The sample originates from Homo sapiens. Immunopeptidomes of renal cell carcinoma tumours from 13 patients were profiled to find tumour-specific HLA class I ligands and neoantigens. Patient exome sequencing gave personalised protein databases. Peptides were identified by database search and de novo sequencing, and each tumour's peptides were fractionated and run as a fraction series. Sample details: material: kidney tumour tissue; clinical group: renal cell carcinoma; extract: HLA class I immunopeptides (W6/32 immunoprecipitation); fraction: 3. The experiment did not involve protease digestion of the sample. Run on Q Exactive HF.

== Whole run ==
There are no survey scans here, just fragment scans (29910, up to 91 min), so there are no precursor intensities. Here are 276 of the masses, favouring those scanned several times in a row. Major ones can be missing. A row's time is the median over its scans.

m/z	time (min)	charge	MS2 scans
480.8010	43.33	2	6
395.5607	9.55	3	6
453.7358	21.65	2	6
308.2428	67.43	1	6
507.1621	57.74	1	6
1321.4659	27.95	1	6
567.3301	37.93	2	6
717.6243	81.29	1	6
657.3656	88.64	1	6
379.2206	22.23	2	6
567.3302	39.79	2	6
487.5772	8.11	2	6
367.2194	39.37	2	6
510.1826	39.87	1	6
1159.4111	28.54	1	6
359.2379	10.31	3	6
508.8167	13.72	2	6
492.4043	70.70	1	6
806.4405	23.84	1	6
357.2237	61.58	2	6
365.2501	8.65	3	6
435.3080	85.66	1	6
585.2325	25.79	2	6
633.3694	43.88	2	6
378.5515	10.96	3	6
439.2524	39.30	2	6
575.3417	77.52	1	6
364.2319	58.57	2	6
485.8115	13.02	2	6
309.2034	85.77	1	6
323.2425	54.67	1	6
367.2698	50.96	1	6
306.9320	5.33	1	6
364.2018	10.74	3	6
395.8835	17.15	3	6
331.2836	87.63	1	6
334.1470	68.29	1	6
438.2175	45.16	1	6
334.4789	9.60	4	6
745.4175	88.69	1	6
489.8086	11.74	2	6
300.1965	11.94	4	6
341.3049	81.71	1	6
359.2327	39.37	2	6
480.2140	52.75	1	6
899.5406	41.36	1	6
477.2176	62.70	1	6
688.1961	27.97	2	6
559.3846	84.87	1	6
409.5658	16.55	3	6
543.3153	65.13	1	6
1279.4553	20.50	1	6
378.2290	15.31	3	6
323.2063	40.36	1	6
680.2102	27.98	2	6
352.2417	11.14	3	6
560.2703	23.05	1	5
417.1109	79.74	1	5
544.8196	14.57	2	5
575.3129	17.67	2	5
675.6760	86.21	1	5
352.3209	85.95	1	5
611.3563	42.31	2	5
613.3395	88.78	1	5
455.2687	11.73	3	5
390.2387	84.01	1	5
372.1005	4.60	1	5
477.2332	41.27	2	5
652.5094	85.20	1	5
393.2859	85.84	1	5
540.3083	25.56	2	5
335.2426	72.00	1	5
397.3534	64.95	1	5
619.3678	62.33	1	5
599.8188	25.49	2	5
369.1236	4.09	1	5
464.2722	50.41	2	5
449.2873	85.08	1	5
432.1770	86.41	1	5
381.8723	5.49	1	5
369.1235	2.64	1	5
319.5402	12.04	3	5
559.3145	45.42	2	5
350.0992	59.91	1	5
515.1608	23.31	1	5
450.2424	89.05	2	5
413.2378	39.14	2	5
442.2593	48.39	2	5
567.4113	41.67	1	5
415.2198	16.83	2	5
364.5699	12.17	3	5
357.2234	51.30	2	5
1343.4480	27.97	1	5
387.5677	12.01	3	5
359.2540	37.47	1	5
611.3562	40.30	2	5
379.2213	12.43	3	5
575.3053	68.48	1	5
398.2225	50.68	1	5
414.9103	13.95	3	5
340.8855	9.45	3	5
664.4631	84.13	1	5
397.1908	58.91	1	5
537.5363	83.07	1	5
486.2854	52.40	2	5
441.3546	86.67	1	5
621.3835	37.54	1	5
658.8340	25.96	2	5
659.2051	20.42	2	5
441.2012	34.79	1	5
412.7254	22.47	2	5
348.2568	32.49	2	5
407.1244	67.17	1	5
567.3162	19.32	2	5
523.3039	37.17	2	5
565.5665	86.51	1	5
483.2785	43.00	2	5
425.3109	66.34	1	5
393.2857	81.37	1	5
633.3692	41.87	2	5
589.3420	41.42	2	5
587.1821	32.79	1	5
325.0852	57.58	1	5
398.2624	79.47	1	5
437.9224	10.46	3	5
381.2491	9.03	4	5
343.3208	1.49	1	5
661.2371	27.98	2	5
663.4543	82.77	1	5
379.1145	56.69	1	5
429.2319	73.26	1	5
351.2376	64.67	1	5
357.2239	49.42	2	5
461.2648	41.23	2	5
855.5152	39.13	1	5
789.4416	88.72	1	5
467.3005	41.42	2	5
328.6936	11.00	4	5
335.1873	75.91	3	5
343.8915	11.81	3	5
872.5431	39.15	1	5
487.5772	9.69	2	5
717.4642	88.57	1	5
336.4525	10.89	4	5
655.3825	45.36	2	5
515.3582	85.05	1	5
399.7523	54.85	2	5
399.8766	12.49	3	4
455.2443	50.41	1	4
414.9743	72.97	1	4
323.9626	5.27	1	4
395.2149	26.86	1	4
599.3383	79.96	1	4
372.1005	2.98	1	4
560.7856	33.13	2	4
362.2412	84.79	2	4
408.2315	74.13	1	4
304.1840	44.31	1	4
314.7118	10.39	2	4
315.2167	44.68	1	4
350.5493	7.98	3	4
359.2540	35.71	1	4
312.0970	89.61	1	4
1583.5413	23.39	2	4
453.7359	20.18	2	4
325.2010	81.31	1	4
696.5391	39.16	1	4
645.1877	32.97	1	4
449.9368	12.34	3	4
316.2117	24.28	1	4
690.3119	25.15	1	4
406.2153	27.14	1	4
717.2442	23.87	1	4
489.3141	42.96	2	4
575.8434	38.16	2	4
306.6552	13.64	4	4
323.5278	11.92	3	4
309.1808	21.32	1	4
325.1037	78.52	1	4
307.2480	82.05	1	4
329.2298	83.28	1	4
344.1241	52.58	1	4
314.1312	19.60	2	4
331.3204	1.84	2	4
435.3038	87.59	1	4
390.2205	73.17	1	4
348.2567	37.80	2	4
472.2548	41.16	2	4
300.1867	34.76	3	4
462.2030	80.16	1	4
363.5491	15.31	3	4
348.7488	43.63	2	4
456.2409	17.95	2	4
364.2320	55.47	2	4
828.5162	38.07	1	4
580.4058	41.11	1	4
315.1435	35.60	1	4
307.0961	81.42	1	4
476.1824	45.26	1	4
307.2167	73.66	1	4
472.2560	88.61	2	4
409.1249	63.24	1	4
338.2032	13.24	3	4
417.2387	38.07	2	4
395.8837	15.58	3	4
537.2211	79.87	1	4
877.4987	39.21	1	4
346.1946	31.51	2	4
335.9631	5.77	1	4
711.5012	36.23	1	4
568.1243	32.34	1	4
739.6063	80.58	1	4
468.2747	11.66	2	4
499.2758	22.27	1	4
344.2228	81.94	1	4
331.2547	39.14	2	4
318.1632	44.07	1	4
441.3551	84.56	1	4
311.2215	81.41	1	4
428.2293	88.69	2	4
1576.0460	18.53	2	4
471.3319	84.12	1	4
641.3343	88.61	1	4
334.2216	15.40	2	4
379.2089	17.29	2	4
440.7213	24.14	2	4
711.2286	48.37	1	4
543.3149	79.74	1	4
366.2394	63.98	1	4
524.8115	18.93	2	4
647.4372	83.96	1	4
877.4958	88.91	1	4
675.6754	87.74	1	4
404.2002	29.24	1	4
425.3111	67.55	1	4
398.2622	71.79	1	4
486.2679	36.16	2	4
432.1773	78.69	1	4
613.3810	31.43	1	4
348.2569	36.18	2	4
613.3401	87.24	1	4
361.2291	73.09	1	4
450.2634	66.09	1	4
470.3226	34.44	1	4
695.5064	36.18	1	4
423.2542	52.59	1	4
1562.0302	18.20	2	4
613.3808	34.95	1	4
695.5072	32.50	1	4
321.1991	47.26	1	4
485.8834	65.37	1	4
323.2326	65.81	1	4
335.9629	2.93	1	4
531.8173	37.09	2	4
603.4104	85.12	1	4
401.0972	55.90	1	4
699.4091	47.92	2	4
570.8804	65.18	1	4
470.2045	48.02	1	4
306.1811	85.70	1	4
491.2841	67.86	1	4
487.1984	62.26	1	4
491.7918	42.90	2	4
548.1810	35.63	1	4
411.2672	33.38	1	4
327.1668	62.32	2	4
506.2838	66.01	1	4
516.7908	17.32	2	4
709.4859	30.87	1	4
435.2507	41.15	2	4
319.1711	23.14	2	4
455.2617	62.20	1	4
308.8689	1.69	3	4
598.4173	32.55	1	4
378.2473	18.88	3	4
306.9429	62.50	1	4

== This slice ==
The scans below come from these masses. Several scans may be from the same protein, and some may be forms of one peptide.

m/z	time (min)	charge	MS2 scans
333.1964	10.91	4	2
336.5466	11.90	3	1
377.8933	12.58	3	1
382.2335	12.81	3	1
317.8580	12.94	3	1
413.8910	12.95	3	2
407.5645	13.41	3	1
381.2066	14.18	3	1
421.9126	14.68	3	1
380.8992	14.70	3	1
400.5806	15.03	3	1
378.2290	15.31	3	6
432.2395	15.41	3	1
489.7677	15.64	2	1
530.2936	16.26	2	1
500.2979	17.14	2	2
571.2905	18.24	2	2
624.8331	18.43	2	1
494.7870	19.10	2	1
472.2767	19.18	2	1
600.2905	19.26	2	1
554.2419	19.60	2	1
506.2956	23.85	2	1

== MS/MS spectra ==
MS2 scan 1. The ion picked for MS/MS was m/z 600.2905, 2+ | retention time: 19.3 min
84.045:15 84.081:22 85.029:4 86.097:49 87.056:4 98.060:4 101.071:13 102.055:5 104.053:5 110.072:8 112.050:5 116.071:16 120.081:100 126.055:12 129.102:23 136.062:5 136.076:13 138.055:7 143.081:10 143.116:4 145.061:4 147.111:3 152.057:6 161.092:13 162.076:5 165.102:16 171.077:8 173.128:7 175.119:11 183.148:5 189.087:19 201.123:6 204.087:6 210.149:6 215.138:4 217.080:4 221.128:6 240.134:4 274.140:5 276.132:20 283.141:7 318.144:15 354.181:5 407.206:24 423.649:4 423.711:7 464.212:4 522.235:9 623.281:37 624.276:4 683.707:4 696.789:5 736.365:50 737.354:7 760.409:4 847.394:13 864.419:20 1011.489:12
Assignment: STFQITDMTR - high, 99%
Explained peaks:
imm Q-NH3	84.045
imm L/I	86.097
imm Q	101.071
imm M	104.053
imm F	120.081
a2	161.092
b2-H2O	171.077
y1	175.119
b2	189.087
internal IT	215.138
internal TD	217.080
internal FQ	276.132
b3-H2O	318.144
y3	407.206
y7-H2O 2+	423.711
b4	464.212
y4	522.235
y5	623.281
y6	736.365
y7-NH3	847.394
y7	864.419
y8	1011.489

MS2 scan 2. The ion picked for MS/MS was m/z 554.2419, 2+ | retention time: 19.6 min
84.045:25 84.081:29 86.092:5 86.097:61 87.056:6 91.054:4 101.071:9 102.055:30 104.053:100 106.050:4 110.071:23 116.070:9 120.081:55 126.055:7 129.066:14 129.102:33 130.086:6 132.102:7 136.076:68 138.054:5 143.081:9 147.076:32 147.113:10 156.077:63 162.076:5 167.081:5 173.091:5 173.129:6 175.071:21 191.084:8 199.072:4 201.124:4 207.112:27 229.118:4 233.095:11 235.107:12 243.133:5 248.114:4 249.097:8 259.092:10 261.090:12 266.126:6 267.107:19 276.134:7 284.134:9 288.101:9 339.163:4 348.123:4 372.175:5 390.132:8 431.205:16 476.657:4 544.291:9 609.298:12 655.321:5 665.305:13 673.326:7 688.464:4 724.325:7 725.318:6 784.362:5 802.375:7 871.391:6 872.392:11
Assignment: SSMEEIFQH - high, 99%
Explained peaks:
imm E-H2O	84.045
imm L/I	86.097
imm Q	101.071
imm E	102.055
imm M	104.053
imm H	110.071
imm F	120.081
a2	147.076
y1	156.077
b2	175.071
internal ME-CO	233.095
internal EI	243.133
internal EE	259.092
internal ME	261.090
y2-H2O	266.126
y2-NH3	267.107
internal FQ	276.134
y2	284.134
b3-H2O	288.101
internal SME	348.123
internal EEI	372.175
internal MEE	390.132
y3	431.205
y4	544.291
y5-H2O	655.321
y5	673.326
y6-H2O	784.362
y6	802.375

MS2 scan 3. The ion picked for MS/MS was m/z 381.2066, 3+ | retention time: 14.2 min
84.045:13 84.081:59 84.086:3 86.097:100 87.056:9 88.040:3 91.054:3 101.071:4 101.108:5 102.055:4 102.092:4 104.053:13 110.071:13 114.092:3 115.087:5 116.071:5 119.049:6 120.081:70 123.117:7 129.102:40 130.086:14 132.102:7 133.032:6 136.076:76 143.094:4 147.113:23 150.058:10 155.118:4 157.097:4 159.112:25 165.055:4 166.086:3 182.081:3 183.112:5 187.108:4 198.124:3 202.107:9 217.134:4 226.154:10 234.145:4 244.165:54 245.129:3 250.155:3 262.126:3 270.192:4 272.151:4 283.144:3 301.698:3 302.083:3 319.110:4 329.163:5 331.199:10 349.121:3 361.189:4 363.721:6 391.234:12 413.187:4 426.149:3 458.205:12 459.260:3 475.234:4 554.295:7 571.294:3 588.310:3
Assignment: KTMNIYFPK - high, 99%
Explained peaks:
imm K-NH3	84.081
imm L/I	86.097
imm N	87.056
a1	101.108
imm M	104.053
imm F	120.081
y1-H2O	129.102
y1-NH3	130.086
imm Y	136.076
y1	147.113
internal FP-CO	217.134
y2-H2O	226.154
y2	244.165
internal FP	245.129
b3	361.189
y3	391.234
b4-NH3	458.205
b4	475.234
y4	554.295
b5-NH3	571.294
b5	588.310

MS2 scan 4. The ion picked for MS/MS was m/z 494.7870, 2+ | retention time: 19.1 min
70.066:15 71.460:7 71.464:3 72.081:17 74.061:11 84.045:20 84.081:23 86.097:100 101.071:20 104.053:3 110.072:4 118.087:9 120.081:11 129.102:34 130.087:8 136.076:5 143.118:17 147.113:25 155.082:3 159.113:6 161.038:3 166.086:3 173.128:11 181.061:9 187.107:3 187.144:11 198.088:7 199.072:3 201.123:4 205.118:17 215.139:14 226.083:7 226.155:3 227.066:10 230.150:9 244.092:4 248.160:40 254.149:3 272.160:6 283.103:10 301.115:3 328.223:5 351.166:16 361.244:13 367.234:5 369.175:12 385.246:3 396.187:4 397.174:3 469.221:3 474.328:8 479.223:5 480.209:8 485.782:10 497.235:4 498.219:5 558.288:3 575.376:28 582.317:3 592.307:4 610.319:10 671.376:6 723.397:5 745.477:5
Assignment: QDGITLITK - high, 99%
Explained peaks:
imm T	74.061
imm Q-NH3	84.045
imm K-NH3	84.081
imm L/I	86.097
a1	101.071
y1-H2O	129.102
y1-NH3	130.087
y1	147.113
internal IT-CO	187.144
internal IT	215.139
b2-H2O	226.083
b2-NH3	227.066
y2-H2O	230.150
b2	244.092
y2	248.160
internal GIT-H2O	254.149
internal GIT	272.160
b3-H2O	283.103
b3	301.115
internal ITL	328.223
y3	361.244
internal GITL	385.246
b4-H2O	396.187
b4-NH3	397.174
y4	474.328
precursor-H2O 2+	485.782
b5-H2O	497.235
b5-NH3	498.219
y5	575.376
b6-H2O	610.319
b7-H2O	723.397
y7	745.477

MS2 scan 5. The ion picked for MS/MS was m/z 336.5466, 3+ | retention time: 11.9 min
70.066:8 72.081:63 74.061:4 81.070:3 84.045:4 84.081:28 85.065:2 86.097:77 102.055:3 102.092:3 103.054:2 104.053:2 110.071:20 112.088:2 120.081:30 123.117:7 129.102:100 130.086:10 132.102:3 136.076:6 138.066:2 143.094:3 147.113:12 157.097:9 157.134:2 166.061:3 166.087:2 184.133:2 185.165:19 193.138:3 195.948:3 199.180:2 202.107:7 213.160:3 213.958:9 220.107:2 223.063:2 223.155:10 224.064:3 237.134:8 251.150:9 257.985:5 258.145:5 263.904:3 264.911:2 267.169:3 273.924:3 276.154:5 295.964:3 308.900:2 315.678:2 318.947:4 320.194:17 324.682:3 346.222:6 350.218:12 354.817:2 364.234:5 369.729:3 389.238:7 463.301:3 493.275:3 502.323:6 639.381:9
Assignment: GVIVHIIEK - high, 99%
Explained peaks:
imm V	72.081
y1 2+	74.061
imm E-H2O	84.045
imm K-NH3	84.081
imm L/I	86.097
imm E	102.055
imm H	110.071
a2	129.102
y1-NH3	130.086
y1	147.113
b2	157.097
internal VI-CO	185.165
internal VI	213.160
internal HI-CO	223.155
internal VH	237.134
internal HI	251.150
y2-H2O	258.145
y2	276.154
y5 2+	320.194
internal IVH	350.218
internal HII	364.234
y6 2+	369.729
y3	389.238
internal IVHI	463.301
internal HIIE	493.275
y4	502.323
y5	639.381

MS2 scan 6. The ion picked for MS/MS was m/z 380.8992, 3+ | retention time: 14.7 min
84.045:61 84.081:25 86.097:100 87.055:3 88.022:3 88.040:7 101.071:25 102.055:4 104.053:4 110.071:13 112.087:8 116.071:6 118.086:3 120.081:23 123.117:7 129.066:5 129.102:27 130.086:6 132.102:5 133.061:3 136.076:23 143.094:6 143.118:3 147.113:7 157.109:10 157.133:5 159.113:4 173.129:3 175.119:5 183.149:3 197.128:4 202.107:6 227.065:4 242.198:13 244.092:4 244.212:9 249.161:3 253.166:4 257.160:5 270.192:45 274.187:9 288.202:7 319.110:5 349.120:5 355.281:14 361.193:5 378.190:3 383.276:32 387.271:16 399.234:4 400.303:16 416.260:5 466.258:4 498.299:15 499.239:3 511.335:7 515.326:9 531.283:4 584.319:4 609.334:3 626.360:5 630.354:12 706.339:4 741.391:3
Assignment: RLLQDQLRV - high, 99%
Explained peaks:
imm Q-NH3	84.045
imm L/I	86.097
imm D	88.040
imm Q	101.071
imm R-NH3	112.087
y1	118.086
a2	242.198
internal QD	244.092
b2-NH3	253.166
y2-NH3	257.160
b2	270.192
y2	274.187
a3	355.281
b3	383.276
y3	387.271
y4-NH3	498.299
b4	511.335
y4	515.326
b5-NH3	609.334
b5	626.360
y5	630.354
y6-NH3	741.391

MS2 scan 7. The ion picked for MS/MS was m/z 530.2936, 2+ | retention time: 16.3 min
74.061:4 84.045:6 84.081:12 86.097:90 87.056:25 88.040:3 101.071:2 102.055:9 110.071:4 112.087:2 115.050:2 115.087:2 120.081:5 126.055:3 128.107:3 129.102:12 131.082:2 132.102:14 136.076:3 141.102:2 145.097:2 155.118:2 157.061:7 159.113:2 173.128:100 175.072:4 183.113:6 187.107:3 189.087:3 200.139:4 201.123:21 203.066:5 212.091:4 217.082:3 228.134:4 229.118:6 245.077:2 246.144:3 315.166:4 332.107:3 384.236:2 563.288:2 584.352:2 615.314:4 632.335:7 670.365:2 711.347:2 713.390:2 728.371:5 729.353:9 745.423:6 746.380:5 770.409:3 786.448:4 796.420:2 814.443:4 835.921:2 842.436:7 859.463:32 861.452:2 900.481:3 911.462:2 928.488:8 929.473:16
Assignment: SLNLRETNL - high, 99%
Explained peaks:
imm T	74.061
imm E-H2O	84.045
imm L/I	86.097
imm N	87.056
imm E	102.055
imm R-NH3	112.087
y1	132.102
a2	173.128
b2-H2O	183.113
b2	201.123
y2-H2O	228.134
y2-NH3	229.118
y2	246.144
b3	315.166
internal NLR	384.236
b5	584.352
y5-NH3	615.314
y5	632.335
b6	713.390
y6	745.423
a7	786.448
b7	814.443
y7-NH3	842.436
y7	859.463
b8-NH3	911.462
b8	928.488

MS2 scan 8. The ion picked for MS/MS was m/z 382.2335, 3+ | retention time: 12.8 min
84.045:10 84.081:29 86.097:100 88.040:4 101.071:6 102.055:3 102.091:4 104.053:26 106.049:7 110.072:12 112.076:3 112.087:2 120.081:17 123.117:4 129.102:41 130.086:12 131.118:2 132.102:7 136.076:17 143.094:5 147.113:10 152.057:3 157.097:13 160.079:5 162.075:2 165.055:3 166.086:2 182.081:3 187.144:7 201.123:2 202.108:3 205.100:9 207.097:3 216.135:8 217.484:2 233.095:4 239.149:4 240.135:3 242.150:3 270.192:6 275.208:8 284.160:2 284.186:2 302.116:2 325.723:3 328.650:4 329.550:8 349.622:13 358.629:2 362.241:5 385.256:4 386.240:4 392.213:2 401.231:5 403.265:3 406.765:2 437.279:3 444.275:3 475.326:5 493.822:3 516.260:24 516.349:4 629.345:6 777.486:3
Assignment: RLMDLLQKK - high, 99%
Explained peaks:
imm Q-NH3	84.045
imm K-NH3	84.081
imm L/I	86.097
imm D	88.040
imm Q	101.071
imm M	104.053
imm R-NH3	112.087
y1-H2O	129.102
y1-NH3	130.086
y1	147.113
b3 2+	201.123
b2	270.192
y2	275.208
y3-H2O	385.256
y3-NH3	386.240
b3	401.231
y3	403.265
b4	516.260
y4	516.349
b5	629.345

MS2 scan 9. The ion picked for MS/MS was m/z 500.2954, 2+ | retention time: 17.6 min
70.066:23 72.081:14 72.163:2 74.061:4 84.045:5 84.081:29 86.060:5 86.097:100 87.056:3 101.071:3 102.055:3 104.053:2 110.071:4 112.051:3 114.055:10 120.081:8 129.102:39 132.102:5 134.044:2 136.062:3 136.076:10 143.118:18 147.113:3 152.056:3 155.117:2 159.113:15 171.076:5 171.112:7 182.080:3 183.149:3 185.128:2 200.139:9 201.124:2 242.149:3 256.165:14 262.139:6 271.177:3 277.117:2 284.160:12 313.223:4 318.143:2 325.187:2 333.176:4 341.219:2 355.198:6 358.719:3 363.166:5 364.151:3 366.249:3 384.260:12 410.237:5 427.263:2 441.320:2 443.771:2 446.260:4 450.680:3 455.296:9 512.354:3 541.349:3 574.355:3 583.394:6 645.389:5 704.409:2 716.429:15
Assignment: (ac)-AGIAAKLAKD - high, 99%
Explained peaks:
imm K-NH3	84.081
a1	86.060
imm L/I	86.097
b1	114.055
y1	134.044
b2	171.076
internal GIA	242.149
a3	256.165
y2	262.139
internal AAK	271.177
b3	284.160
internal AKL	313.223
y3	333.176
b4	355.198
y7 2+	358.719
internal IAAK	384.260
internal KLAK	441.320
y9 2+	443.771
y4	446.260
y5	574.355
y6	645.389
y7	716.429

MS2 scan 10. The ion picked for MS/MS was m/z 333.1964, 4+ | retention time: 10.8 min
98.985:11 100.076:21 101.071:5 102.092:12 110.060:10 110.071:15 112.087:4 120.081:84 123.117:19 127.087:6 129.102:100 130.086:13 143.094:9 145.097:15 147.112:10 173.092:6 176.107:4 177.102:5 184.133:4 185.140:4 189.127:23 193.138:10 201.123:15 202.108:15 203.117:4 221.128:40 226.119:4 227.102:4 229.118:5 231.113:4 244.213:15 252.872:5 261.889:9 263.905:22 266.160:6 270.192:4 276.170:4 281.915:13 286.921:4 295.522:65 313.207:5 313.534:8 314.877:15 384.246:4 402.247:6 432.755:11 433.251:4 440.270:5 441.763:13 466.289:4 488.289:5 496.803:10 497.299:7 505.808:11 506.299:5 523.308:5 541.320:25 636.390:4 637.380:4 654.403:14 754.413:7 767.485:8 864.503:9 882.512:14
Assignment: ATFKDLLTRHK - high, 99%
Explained peaks:
imm H	110.071
imm R-NH3	112.087
imm F	120.081
y1-H2O	129.102
y1-NH3	130.086
a2	145.097
y1	147.112
b2	173.092
y2-H2O	266.160
y6 2+	384.246
y7-H2O 2+	432.755
y7-NH3 2+	433.251
y3	440.270
y7 2+	441.763
y8-H2O 2+	496.803
y8-NH3 2+	497.299
y8 2+	505.808
y4-H2O	523.308
y4	541.320
y5-H2O	636.390
y5-NH3	637.380
y5	654.403
y6	767.485
y7-H2O	864.503
y7	882.512

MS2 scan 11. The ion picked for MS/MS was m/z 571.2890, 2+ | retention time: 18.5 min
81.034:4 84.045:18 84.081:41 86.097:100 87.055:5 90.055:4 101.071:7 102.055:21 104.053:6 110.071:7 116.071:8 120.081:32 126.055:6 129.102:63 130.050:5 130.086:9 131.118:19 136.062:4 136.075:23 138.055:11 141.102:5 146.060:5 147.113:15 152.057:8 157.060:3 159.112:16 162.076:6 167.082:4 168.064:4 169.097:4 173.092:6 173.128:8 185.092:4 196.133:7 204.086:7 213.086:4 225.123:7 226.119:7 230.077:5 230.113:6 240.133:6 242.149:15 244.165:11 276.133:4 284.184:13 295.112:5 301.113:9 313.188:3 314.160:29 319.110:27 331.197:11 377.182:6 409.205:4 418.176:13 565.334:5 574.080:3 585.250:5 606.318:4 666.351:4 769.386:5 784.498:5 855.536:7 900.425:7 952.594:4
Assignment: LQMYFQSPK - fairly high, 95%
Explained peaks:
imm Q-NH3	84.045
imm K-NH3	84.081
imm L/I	86.097
imm Q	101.071
imm M	104.053
imm F	120.081
y1-H2O	129.102
y1-NH3	130.086
imm Y	136.075
y1	147.113
b2-NH3	225.123
b2	242.149
y2	244.165
y3-H2O	313.188
y3	331.197
y5	606.318
y6	769.386
y7	900.425

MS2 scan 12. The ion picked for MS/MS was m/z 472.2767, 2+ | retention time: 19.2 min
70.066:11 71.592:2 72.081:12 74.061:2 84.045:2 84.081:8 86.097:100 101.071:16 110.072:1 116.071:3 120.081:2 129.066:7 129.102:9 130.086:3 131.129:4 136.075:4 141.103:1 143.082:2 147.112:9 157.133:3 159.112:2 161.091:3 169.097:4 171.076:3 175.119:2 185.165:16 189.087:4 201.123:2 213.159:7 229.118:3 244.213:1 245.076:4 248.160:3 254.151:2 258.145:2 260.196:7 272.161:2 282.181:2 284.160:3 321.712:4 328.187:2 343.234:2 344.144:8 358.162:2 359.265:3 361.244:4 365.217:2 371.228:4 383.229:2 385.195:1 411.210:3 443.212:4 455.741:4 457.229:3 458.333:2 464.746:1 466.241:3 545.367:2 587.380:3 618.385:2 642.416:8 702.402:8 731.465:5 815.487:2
Assignment: GALDEVVLK - high, 99%
Explained peaks:
imm V	72.081
imm E-H2O	84.045
imm K-NH3	84.081
imm L/I	86.097
a2	101.071
b2	129.066
y1-H2O	129.102
y1-NH3	130.086
y1	147.112
internal VL-CO	185.165
internal LD-CO	201.123
internal VL	213.159
internal LD	229.118
internal DE	245.076
y2	260.196
internal EVV	328.187
internal DEV	344.144
internal LDE	358.162
y3	359.265
internal DEVV	443.212
internal LDEV	457.229
y4	458.333
y5	587.380
y6	702.402
y7	815.487

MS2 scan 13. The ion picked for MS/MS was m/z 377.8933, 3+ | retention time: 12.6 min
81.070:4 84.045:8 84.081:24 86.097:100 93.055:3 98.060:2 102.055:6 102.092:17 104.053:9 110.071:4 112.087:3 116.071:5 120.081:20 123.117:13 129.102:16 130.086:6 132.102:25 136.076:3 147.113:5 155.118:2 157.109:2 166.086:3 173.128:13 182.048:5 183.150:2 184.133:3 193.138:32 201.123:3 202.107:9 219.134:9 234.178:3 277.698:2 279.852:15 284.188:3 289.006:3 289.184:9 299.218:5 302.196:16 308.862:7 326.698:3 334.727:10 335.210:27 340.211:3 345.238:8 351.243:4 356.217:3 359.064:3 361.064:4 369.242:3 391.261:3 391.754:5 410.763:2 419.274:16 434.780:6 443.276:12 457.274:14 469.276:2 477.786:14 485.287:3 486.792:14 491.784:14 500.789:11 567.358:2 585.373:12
Assignment: RIKRDIMSI - high, 98%
Explained peaks:
imm K-NH3	84.081
imm L/I	86.097
imm M	104.053
imm R-NH3	112.087
y1	132.102
y2-H2O	201.123
y2	219.134
b4 2+	277.698
b5-NH3 2+	326.698
b5 2+	335.210
b6 2+	391.754
b7 2+	457.274
b8-H2O 2+	491.784
b8 2+	500.789

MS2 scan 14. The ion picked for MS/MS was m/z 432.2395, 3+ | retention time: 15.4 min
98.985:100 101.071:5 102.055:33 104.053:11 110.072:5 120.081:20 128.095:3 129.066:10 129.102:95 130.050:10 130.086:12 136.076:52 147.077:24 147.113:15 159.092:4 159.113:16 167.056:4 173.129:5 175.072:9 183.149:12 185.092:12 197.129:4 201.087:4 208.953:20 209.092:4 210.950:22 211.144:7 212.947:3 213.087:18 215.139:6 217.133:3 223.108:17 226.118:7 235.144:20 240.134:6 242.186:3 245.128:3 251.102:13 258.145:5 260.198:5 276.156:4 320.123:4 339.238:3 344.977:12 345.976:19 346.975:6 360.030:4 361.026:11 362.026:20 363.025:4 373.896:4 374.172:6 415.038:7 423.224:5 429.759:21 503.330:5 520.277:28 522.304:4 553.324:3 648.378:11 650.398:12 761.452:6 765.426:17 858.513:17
Assignment: SSYVPLKPFEK - high, 99%
Explained peaks:
imm E	102.055
imm F	120.081
y1-H2O	129.102
y1-NH3	130.086
imm Y	136.076
a2	147.077
y1	147.113
b2	175.072
y2-H2O	258.145
y2	276.156
b3-H2O	320.123
internal PLK	339.238
internal PFE	374.172
y3	423.224
y7 2+	429.759
y4	520.277
y5	648.378
y6	761.452
y7	858.513

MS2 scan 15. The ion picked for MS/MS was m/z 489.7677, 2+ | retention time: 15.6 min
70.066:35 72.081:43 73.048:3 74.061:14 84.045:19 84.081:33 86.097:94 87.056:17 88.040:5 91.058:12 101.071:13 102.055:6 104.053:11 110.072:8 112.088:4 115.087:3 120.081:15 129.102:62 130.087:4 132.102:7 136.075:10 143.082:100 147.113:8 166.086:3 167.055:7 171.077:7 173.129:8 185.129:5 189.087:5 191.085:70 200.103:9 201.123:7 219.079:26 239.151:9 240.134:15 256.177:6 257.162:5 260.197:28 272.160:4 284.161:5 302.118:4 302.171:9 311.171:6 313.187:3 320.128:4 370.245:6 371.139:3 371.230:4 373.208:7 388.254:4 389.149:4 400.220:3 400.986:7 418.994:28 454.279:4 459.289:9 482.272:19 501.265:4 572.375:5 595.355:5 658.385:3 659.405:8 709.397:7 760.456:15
Assignment: SMTSLAQKI - high, 99%
Explained peaks:
imm T	74.061
imm Q-NH3	84.045
imm K-NH3	84.081
imm L/I	86.097
imm Q	101.071
imm M	104.053
y1	132.102
a2	191.085
b2	219.079
y2	260.197
internal SLA	272.160
internal TSL-H2O	284.161
b3-H2O	302.118
internal TSL	302.171
internal LAQ	313.187
b3	320.128
y3-H2O	370.245
y3-NH3	371.230
internal TSLA	373.208
y3	388.254
b4-H2O	389.149
internal SLAQ	400.220
y4	459.289
y5	572.375
y6	659.405
y7	760.456

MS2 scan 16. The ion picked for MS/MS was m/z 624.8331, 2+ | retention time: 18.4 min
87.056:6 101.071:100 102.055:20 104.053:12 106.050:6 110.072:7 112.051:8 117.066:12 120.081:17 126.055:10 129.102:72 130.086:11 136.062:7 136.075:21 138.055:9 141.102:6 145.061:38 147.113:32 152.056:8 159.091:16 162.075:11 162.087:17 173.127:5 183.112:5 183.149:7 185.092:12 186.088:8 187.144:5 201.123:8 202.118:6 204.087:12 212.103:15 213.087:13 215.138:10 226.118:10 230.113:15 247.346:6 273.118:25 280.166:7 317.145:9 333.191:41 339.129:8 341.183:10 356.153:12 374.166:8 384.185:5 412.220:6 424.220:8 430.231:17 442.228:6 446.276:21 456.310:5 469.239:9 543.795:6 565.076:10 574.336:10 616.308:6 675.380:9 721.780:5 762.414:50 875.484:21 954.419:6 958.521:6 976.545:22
Assignment: SGQTLSTQLWK - high, 99%
Explained peaks:
imm Q	101.071
a2	117.066
y1-H2O	129.102
y1-NH3	130.086
b2	145.061
y1	147.113
imm W	159.091
b3	273.118
internal STQ	317.145
y2	333.191
b4-H2O	356.153
b4	374.166
internal QTLS	430.231
y3	446.276
b5-H2O	469.239
y9-H2O 2+	543.795
y4	574.336
y5	675.380
y6	762.414
y8	976.545

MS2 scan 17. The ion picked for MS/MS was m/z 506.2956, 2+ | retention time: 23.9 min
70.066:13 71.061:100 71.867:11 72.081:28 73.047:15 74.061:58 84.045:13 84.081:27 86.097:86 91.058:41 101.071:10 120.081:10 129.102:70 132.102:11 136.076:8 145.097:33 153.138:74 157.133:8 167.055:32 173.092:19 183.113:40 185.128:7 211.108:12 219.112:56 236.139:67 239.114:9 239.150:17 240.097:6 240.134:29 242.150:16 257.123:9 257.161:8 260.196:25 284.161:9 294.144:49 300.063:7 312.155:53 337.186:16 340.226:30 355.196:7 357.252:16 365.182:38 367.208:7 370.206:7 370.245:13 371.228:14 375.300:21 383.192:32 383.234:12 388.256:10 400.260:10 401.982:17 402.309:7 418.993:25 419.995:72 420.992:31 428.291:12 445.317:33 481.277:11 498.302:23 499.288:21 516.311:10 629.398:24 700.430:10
Assignment: (pyro)-QVTALQQKI - high, 99%
Explained peaks:
imm V	72.081
imm T	74.061
a1	84.045
imm K-NH3	84.081
imm L/I	86.097
imm Q	101.071
y1	132.102
a2	183.113
b2	211.108
y2	260.196
a3	284.161
b3-H2O	294.144
b3	312.155
a4	355.196
b4-H2O	365.182
internal LQQ	370.206
y3-H2O	370.245
y3-NH3	371.228
b4	383.192
y3	388.256
y4-H2O	498.302
y4-NH3	499.288
y4	516.311
y5	629.398
y6	700.430

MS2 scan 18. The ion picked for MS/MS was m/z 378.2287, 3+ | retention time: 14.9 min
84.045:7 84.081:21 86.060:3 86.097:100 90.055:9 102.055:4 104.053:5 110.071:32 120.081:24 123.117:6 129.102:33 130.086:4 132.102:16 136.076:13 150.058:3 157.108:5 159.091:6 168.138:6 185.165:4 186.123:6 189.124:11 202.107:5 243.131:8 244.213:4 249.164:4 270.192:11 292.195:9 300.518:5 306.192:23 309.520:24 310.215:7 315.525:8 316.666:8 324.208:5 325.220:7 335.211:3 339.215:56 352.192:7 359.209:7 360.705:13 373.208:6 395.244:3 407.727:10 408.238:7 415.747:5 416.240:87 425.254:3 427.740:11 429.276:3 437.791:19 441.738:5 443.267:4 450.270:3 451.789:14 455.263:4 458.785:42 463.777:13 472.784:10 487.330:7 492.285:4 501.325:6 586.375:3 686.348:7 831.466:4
Assignment: RRFWGKIVA - high, 99%
Explained peaks:
imm K-NH3	84.081
imm L/I	86.097
y1	90.055
imm F	120.081
b2 2+	157.108
imm W	159.091
y2	189.124
b5 2+	352.192
b6-NH3 2+	407.727
b6 2+	416.240
b7-H2O 2+	463.777
b7 2+	472.784
y5	487.330
b5-NH3	686.348
b6	831.466

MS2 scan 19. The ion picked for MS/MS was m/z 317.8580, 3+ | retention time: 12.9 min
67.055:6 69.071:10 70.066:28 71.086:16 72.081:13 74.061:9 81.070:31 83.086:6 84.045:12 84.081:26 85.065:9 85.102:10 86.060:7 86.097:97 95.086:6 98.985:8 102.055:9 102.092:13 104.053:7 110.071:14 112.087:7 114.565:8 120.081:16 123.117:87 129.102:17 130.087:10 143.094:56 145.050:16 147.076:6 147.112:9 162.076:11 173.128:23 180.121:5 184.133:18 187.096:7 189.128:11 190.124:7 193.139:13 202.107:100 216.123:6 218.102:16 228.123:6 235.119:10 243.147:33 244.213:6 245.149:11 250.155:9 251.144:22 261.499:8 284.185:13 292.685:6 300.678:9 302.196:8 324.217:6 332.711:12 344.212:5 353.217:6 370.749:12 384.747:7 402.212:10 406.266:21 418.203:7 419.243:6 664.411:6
Assignment: SSLPHLGLK - medium, 75%
Explained peaks:
imm P	70.066
y1 2+	74.061
imm K-NH3	84.081
imm L/I	86.097
imm H	110.071
y1-H2O	129.102
y1-NH3	130.087
a2	147.076
y1	147.112
y5 2+	284.185
y6 2+	332.711
y6	664.411

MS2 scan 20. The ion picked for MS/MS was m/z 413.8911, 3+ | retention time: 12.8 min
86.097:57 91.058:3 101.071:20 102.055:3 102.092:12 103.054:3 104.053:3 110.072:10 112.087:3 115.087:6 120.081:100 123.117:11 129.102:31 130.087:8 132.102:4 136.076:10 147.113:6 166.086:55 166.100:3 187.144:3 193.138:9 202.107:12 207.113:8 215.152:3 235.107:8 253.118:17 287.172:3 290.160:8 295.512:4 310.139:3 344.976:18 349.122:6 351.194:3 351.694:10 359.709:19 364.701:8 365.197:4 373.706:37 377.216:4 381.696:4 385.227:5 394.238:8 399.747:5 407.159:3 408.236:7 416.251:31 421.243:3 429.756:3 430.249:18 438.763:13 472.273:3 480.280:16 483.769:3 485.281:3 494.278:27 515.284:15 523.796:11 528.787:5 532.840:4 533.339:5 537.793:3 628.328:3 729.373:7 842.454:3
Assignment: RRFGQTIQSF - fairly high, 90%
Explained peaks:
imm L/I	86.097
imm Q	101.071
imm R-NH3	112.087
imm F	120.081
y1	166.086
y2-H2O	235.107
y2	253.118
b6-H2O 2+	364.701
b6-NH3 2+	365.197
b6 2+	373.706
b7-H2O 2+	421.243
b7 2+	430.249
b8 2+	494.278
b9-H2O 2+	528.787
b9 2+	537.793
b5-NH3	628.328
b6-NH3	729.373

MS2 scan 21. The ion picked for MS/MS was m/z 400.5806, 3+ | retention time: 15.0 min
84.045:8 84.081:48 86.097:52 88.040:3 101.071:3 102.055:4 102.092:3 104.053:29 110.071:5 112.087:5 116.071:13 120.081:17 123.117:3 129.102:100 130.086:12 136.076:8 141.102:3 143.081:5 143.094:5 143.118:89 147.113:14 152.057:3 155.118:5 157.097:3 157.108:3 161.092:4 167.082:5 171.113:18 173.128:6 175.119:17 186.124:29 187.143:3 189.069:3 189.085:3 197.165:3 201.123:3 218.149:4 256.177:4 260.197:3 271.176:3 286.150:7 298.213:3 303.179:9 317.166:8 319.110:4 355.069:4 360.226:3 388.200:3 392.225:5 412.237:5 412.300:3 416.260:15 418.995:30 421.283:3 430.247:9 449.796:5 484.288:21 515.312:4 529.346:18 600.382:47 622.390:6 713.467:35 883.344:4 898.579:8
Assignment: AVMGKIALIQR - high, 99%
Explained peaks:
imm Q-NH3	84.045
imm K-NH3	84.081
imm L/I	86.097
imm Q	101.071
imm M	104.053
imm R-NH3	112.087
a2	143.118
y1-H2O	157.108
b2	171.113
y1	175.119
internal GK	186.124
internal MG	189.069
y2-NH3	286.150
internal IAL	298.213
y2	303.179
internal MGK	317.166
y3	416.260
y7 2+	421.283
internal MGKI	430.247
y8 2+	449.796
y9 2+	515.312
y4	529.346
y5	600.382
y6	713.467
y8	898.579

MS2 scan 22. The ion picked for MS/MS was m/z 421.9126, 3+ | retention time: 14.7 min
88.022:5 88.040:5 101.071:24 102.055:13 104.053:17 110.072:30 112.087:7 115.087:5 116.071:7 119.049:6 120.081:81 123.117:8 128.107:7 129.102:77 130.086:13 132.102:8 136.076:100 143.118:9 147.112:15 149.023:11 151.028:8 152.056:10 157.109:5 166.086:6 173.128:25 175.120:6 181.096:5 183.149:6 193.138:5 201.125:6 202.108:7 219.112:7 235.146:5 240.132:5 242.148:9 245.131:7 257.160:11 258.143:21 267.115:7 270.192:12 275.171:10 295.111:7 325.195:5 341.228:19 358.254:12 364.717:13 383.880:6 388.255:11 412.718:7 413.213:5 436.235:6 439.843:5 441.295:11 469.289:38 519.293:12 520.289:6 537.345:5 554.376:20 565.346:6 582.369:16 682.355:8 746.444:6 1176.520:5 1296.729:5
Assignment: RIAQLYMIQK - high, 99%
Explained peaks:
imm Q	101.071
imm M	104.053
imm R-NH3	112.087
y1-H2O	129.102
y1-NH3	130.086
imm Y	136.076
y1	147.112
b4 2+	235.146
y2-H2O	257.160
y2-NH3	258.143
b2	270.192
y2	275.171
b3	341.228
y3	388.255
a4	441.295
b4	469.289
y4	519.293
a5	554.376
b5-NH3	565.346
b5	582.369
y5	682.355

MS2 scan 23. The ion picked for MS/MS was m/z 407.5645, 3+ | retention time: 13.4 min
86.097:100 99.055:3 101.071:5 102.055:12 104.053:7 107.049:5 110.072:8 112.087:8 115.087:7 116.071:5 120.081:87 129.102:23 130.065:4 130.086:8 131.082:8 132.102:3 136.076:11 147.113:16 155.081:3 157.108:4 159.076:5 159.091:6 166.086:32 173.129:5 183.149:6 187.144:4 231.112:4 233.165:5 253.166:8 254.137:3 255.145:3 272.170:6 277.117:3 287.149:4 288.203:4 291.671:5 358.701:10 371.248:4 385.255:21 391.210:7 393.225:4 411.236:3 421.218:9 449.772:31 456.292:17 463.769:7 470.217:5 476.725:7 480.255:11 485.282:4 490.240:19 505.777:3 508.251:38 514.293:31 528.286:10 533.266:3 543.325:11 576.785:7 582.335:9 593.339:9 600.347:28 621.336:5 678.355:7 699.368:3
Assignment: RTYSLGSALRP - high, 99%
Explained peaks:
imm L/I	86.097
imm R-NH3	112.087
y1	116.071
imm Y	136.076
y2-NH3	255.145
y2	272.170
y6-H2O 2+	291.671
y3	385.255
a3	393.225
b3	421.218
y4	456.292
a4	480.255
b4-H2O	490.240
b4	508.251
y5	543.325
y6-H2O	582.335
a5	593.339
y6	600.347
b5	621.336
b6	678.355

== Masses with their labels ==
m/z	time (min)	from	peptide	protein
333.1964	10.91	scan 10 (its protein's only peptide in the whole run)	ATFKDLLTRHK	CAB39L (or a close relative) (rests on one peptide)
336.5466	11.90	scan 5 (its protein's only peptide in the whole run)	GVIVHIIEK	PSMB3 (rests on one peptide)
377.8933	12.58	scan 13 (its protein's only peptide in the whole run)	RIKRDIMSI	UBE2Z (rests on one peptide)
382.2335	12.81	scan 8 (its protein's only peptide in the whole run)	RLMDLLQKK	DDX41 (rests on one peptide)
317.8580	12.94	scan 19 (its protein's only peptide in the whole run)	SSLPHLGLK (uncertain)	C1QC, if the peptide is right (rests on one peptide)
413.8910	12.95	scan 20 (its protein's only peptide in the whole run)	RRFGQTIQSF	NET1 (rests on one peptide)
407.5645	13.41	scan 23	RTYSLGSALRP	VIM
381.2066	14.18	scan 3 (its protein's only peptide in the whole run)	KTMNIYFPK	PLAA (rests on one peptide)
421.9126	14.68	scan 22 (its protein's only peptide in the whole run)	RIAQLYMIQK	PITPNM2 (rests on one peptide)
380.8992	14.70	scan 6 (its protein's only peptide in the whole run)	RLLQDQLRV	MPRIP (rests on one peptide)
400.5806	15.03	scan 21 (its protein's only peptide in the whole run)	AVMGKIALIQR	EDEM3 (rests on one peptide)
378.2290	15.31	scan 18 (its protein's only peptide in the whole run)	RRFWGKIVA	GEM (rests on one peptide)
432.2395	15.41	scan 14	SSYVPLKPFEK	DOCK11
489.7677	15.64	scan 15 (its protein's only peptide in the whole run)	SMTSLAQKI	DMXL1 (rests on one peptide)
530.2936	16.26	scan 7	SLNLRETNL	VIM
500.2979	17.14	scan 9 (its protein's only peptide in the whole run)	(ac)-AGIAAKLAKD	CAPN2 (rests on one peptide)
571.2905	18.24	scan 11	LQMYFQSPK	PARP14
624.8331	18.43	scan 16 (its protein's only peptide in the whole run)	SGQTLSTQLWK	SMAP1 (rests on one peptide)
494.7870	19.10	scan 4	QDGITLITK	XRCC5
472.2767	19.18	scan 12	GALDEVVLK	PLOD3 (or a close relative)
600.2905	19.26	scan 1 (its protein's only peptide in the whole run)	STFQITDMTR	SH2D2A (rests on one peptide)
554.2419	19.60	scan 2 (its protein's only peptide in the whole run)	SSMEEIFQH	MX1 (rests on one peptide)
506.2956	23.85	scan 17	(pyro)-QVTALQQKI	SYNE2

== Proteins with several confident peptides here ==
- Scans 7 and 23: 2 peptides of Vimentin (VIM, P08670). These scans cover residues 36-46 and 420-428 of its 466 residues.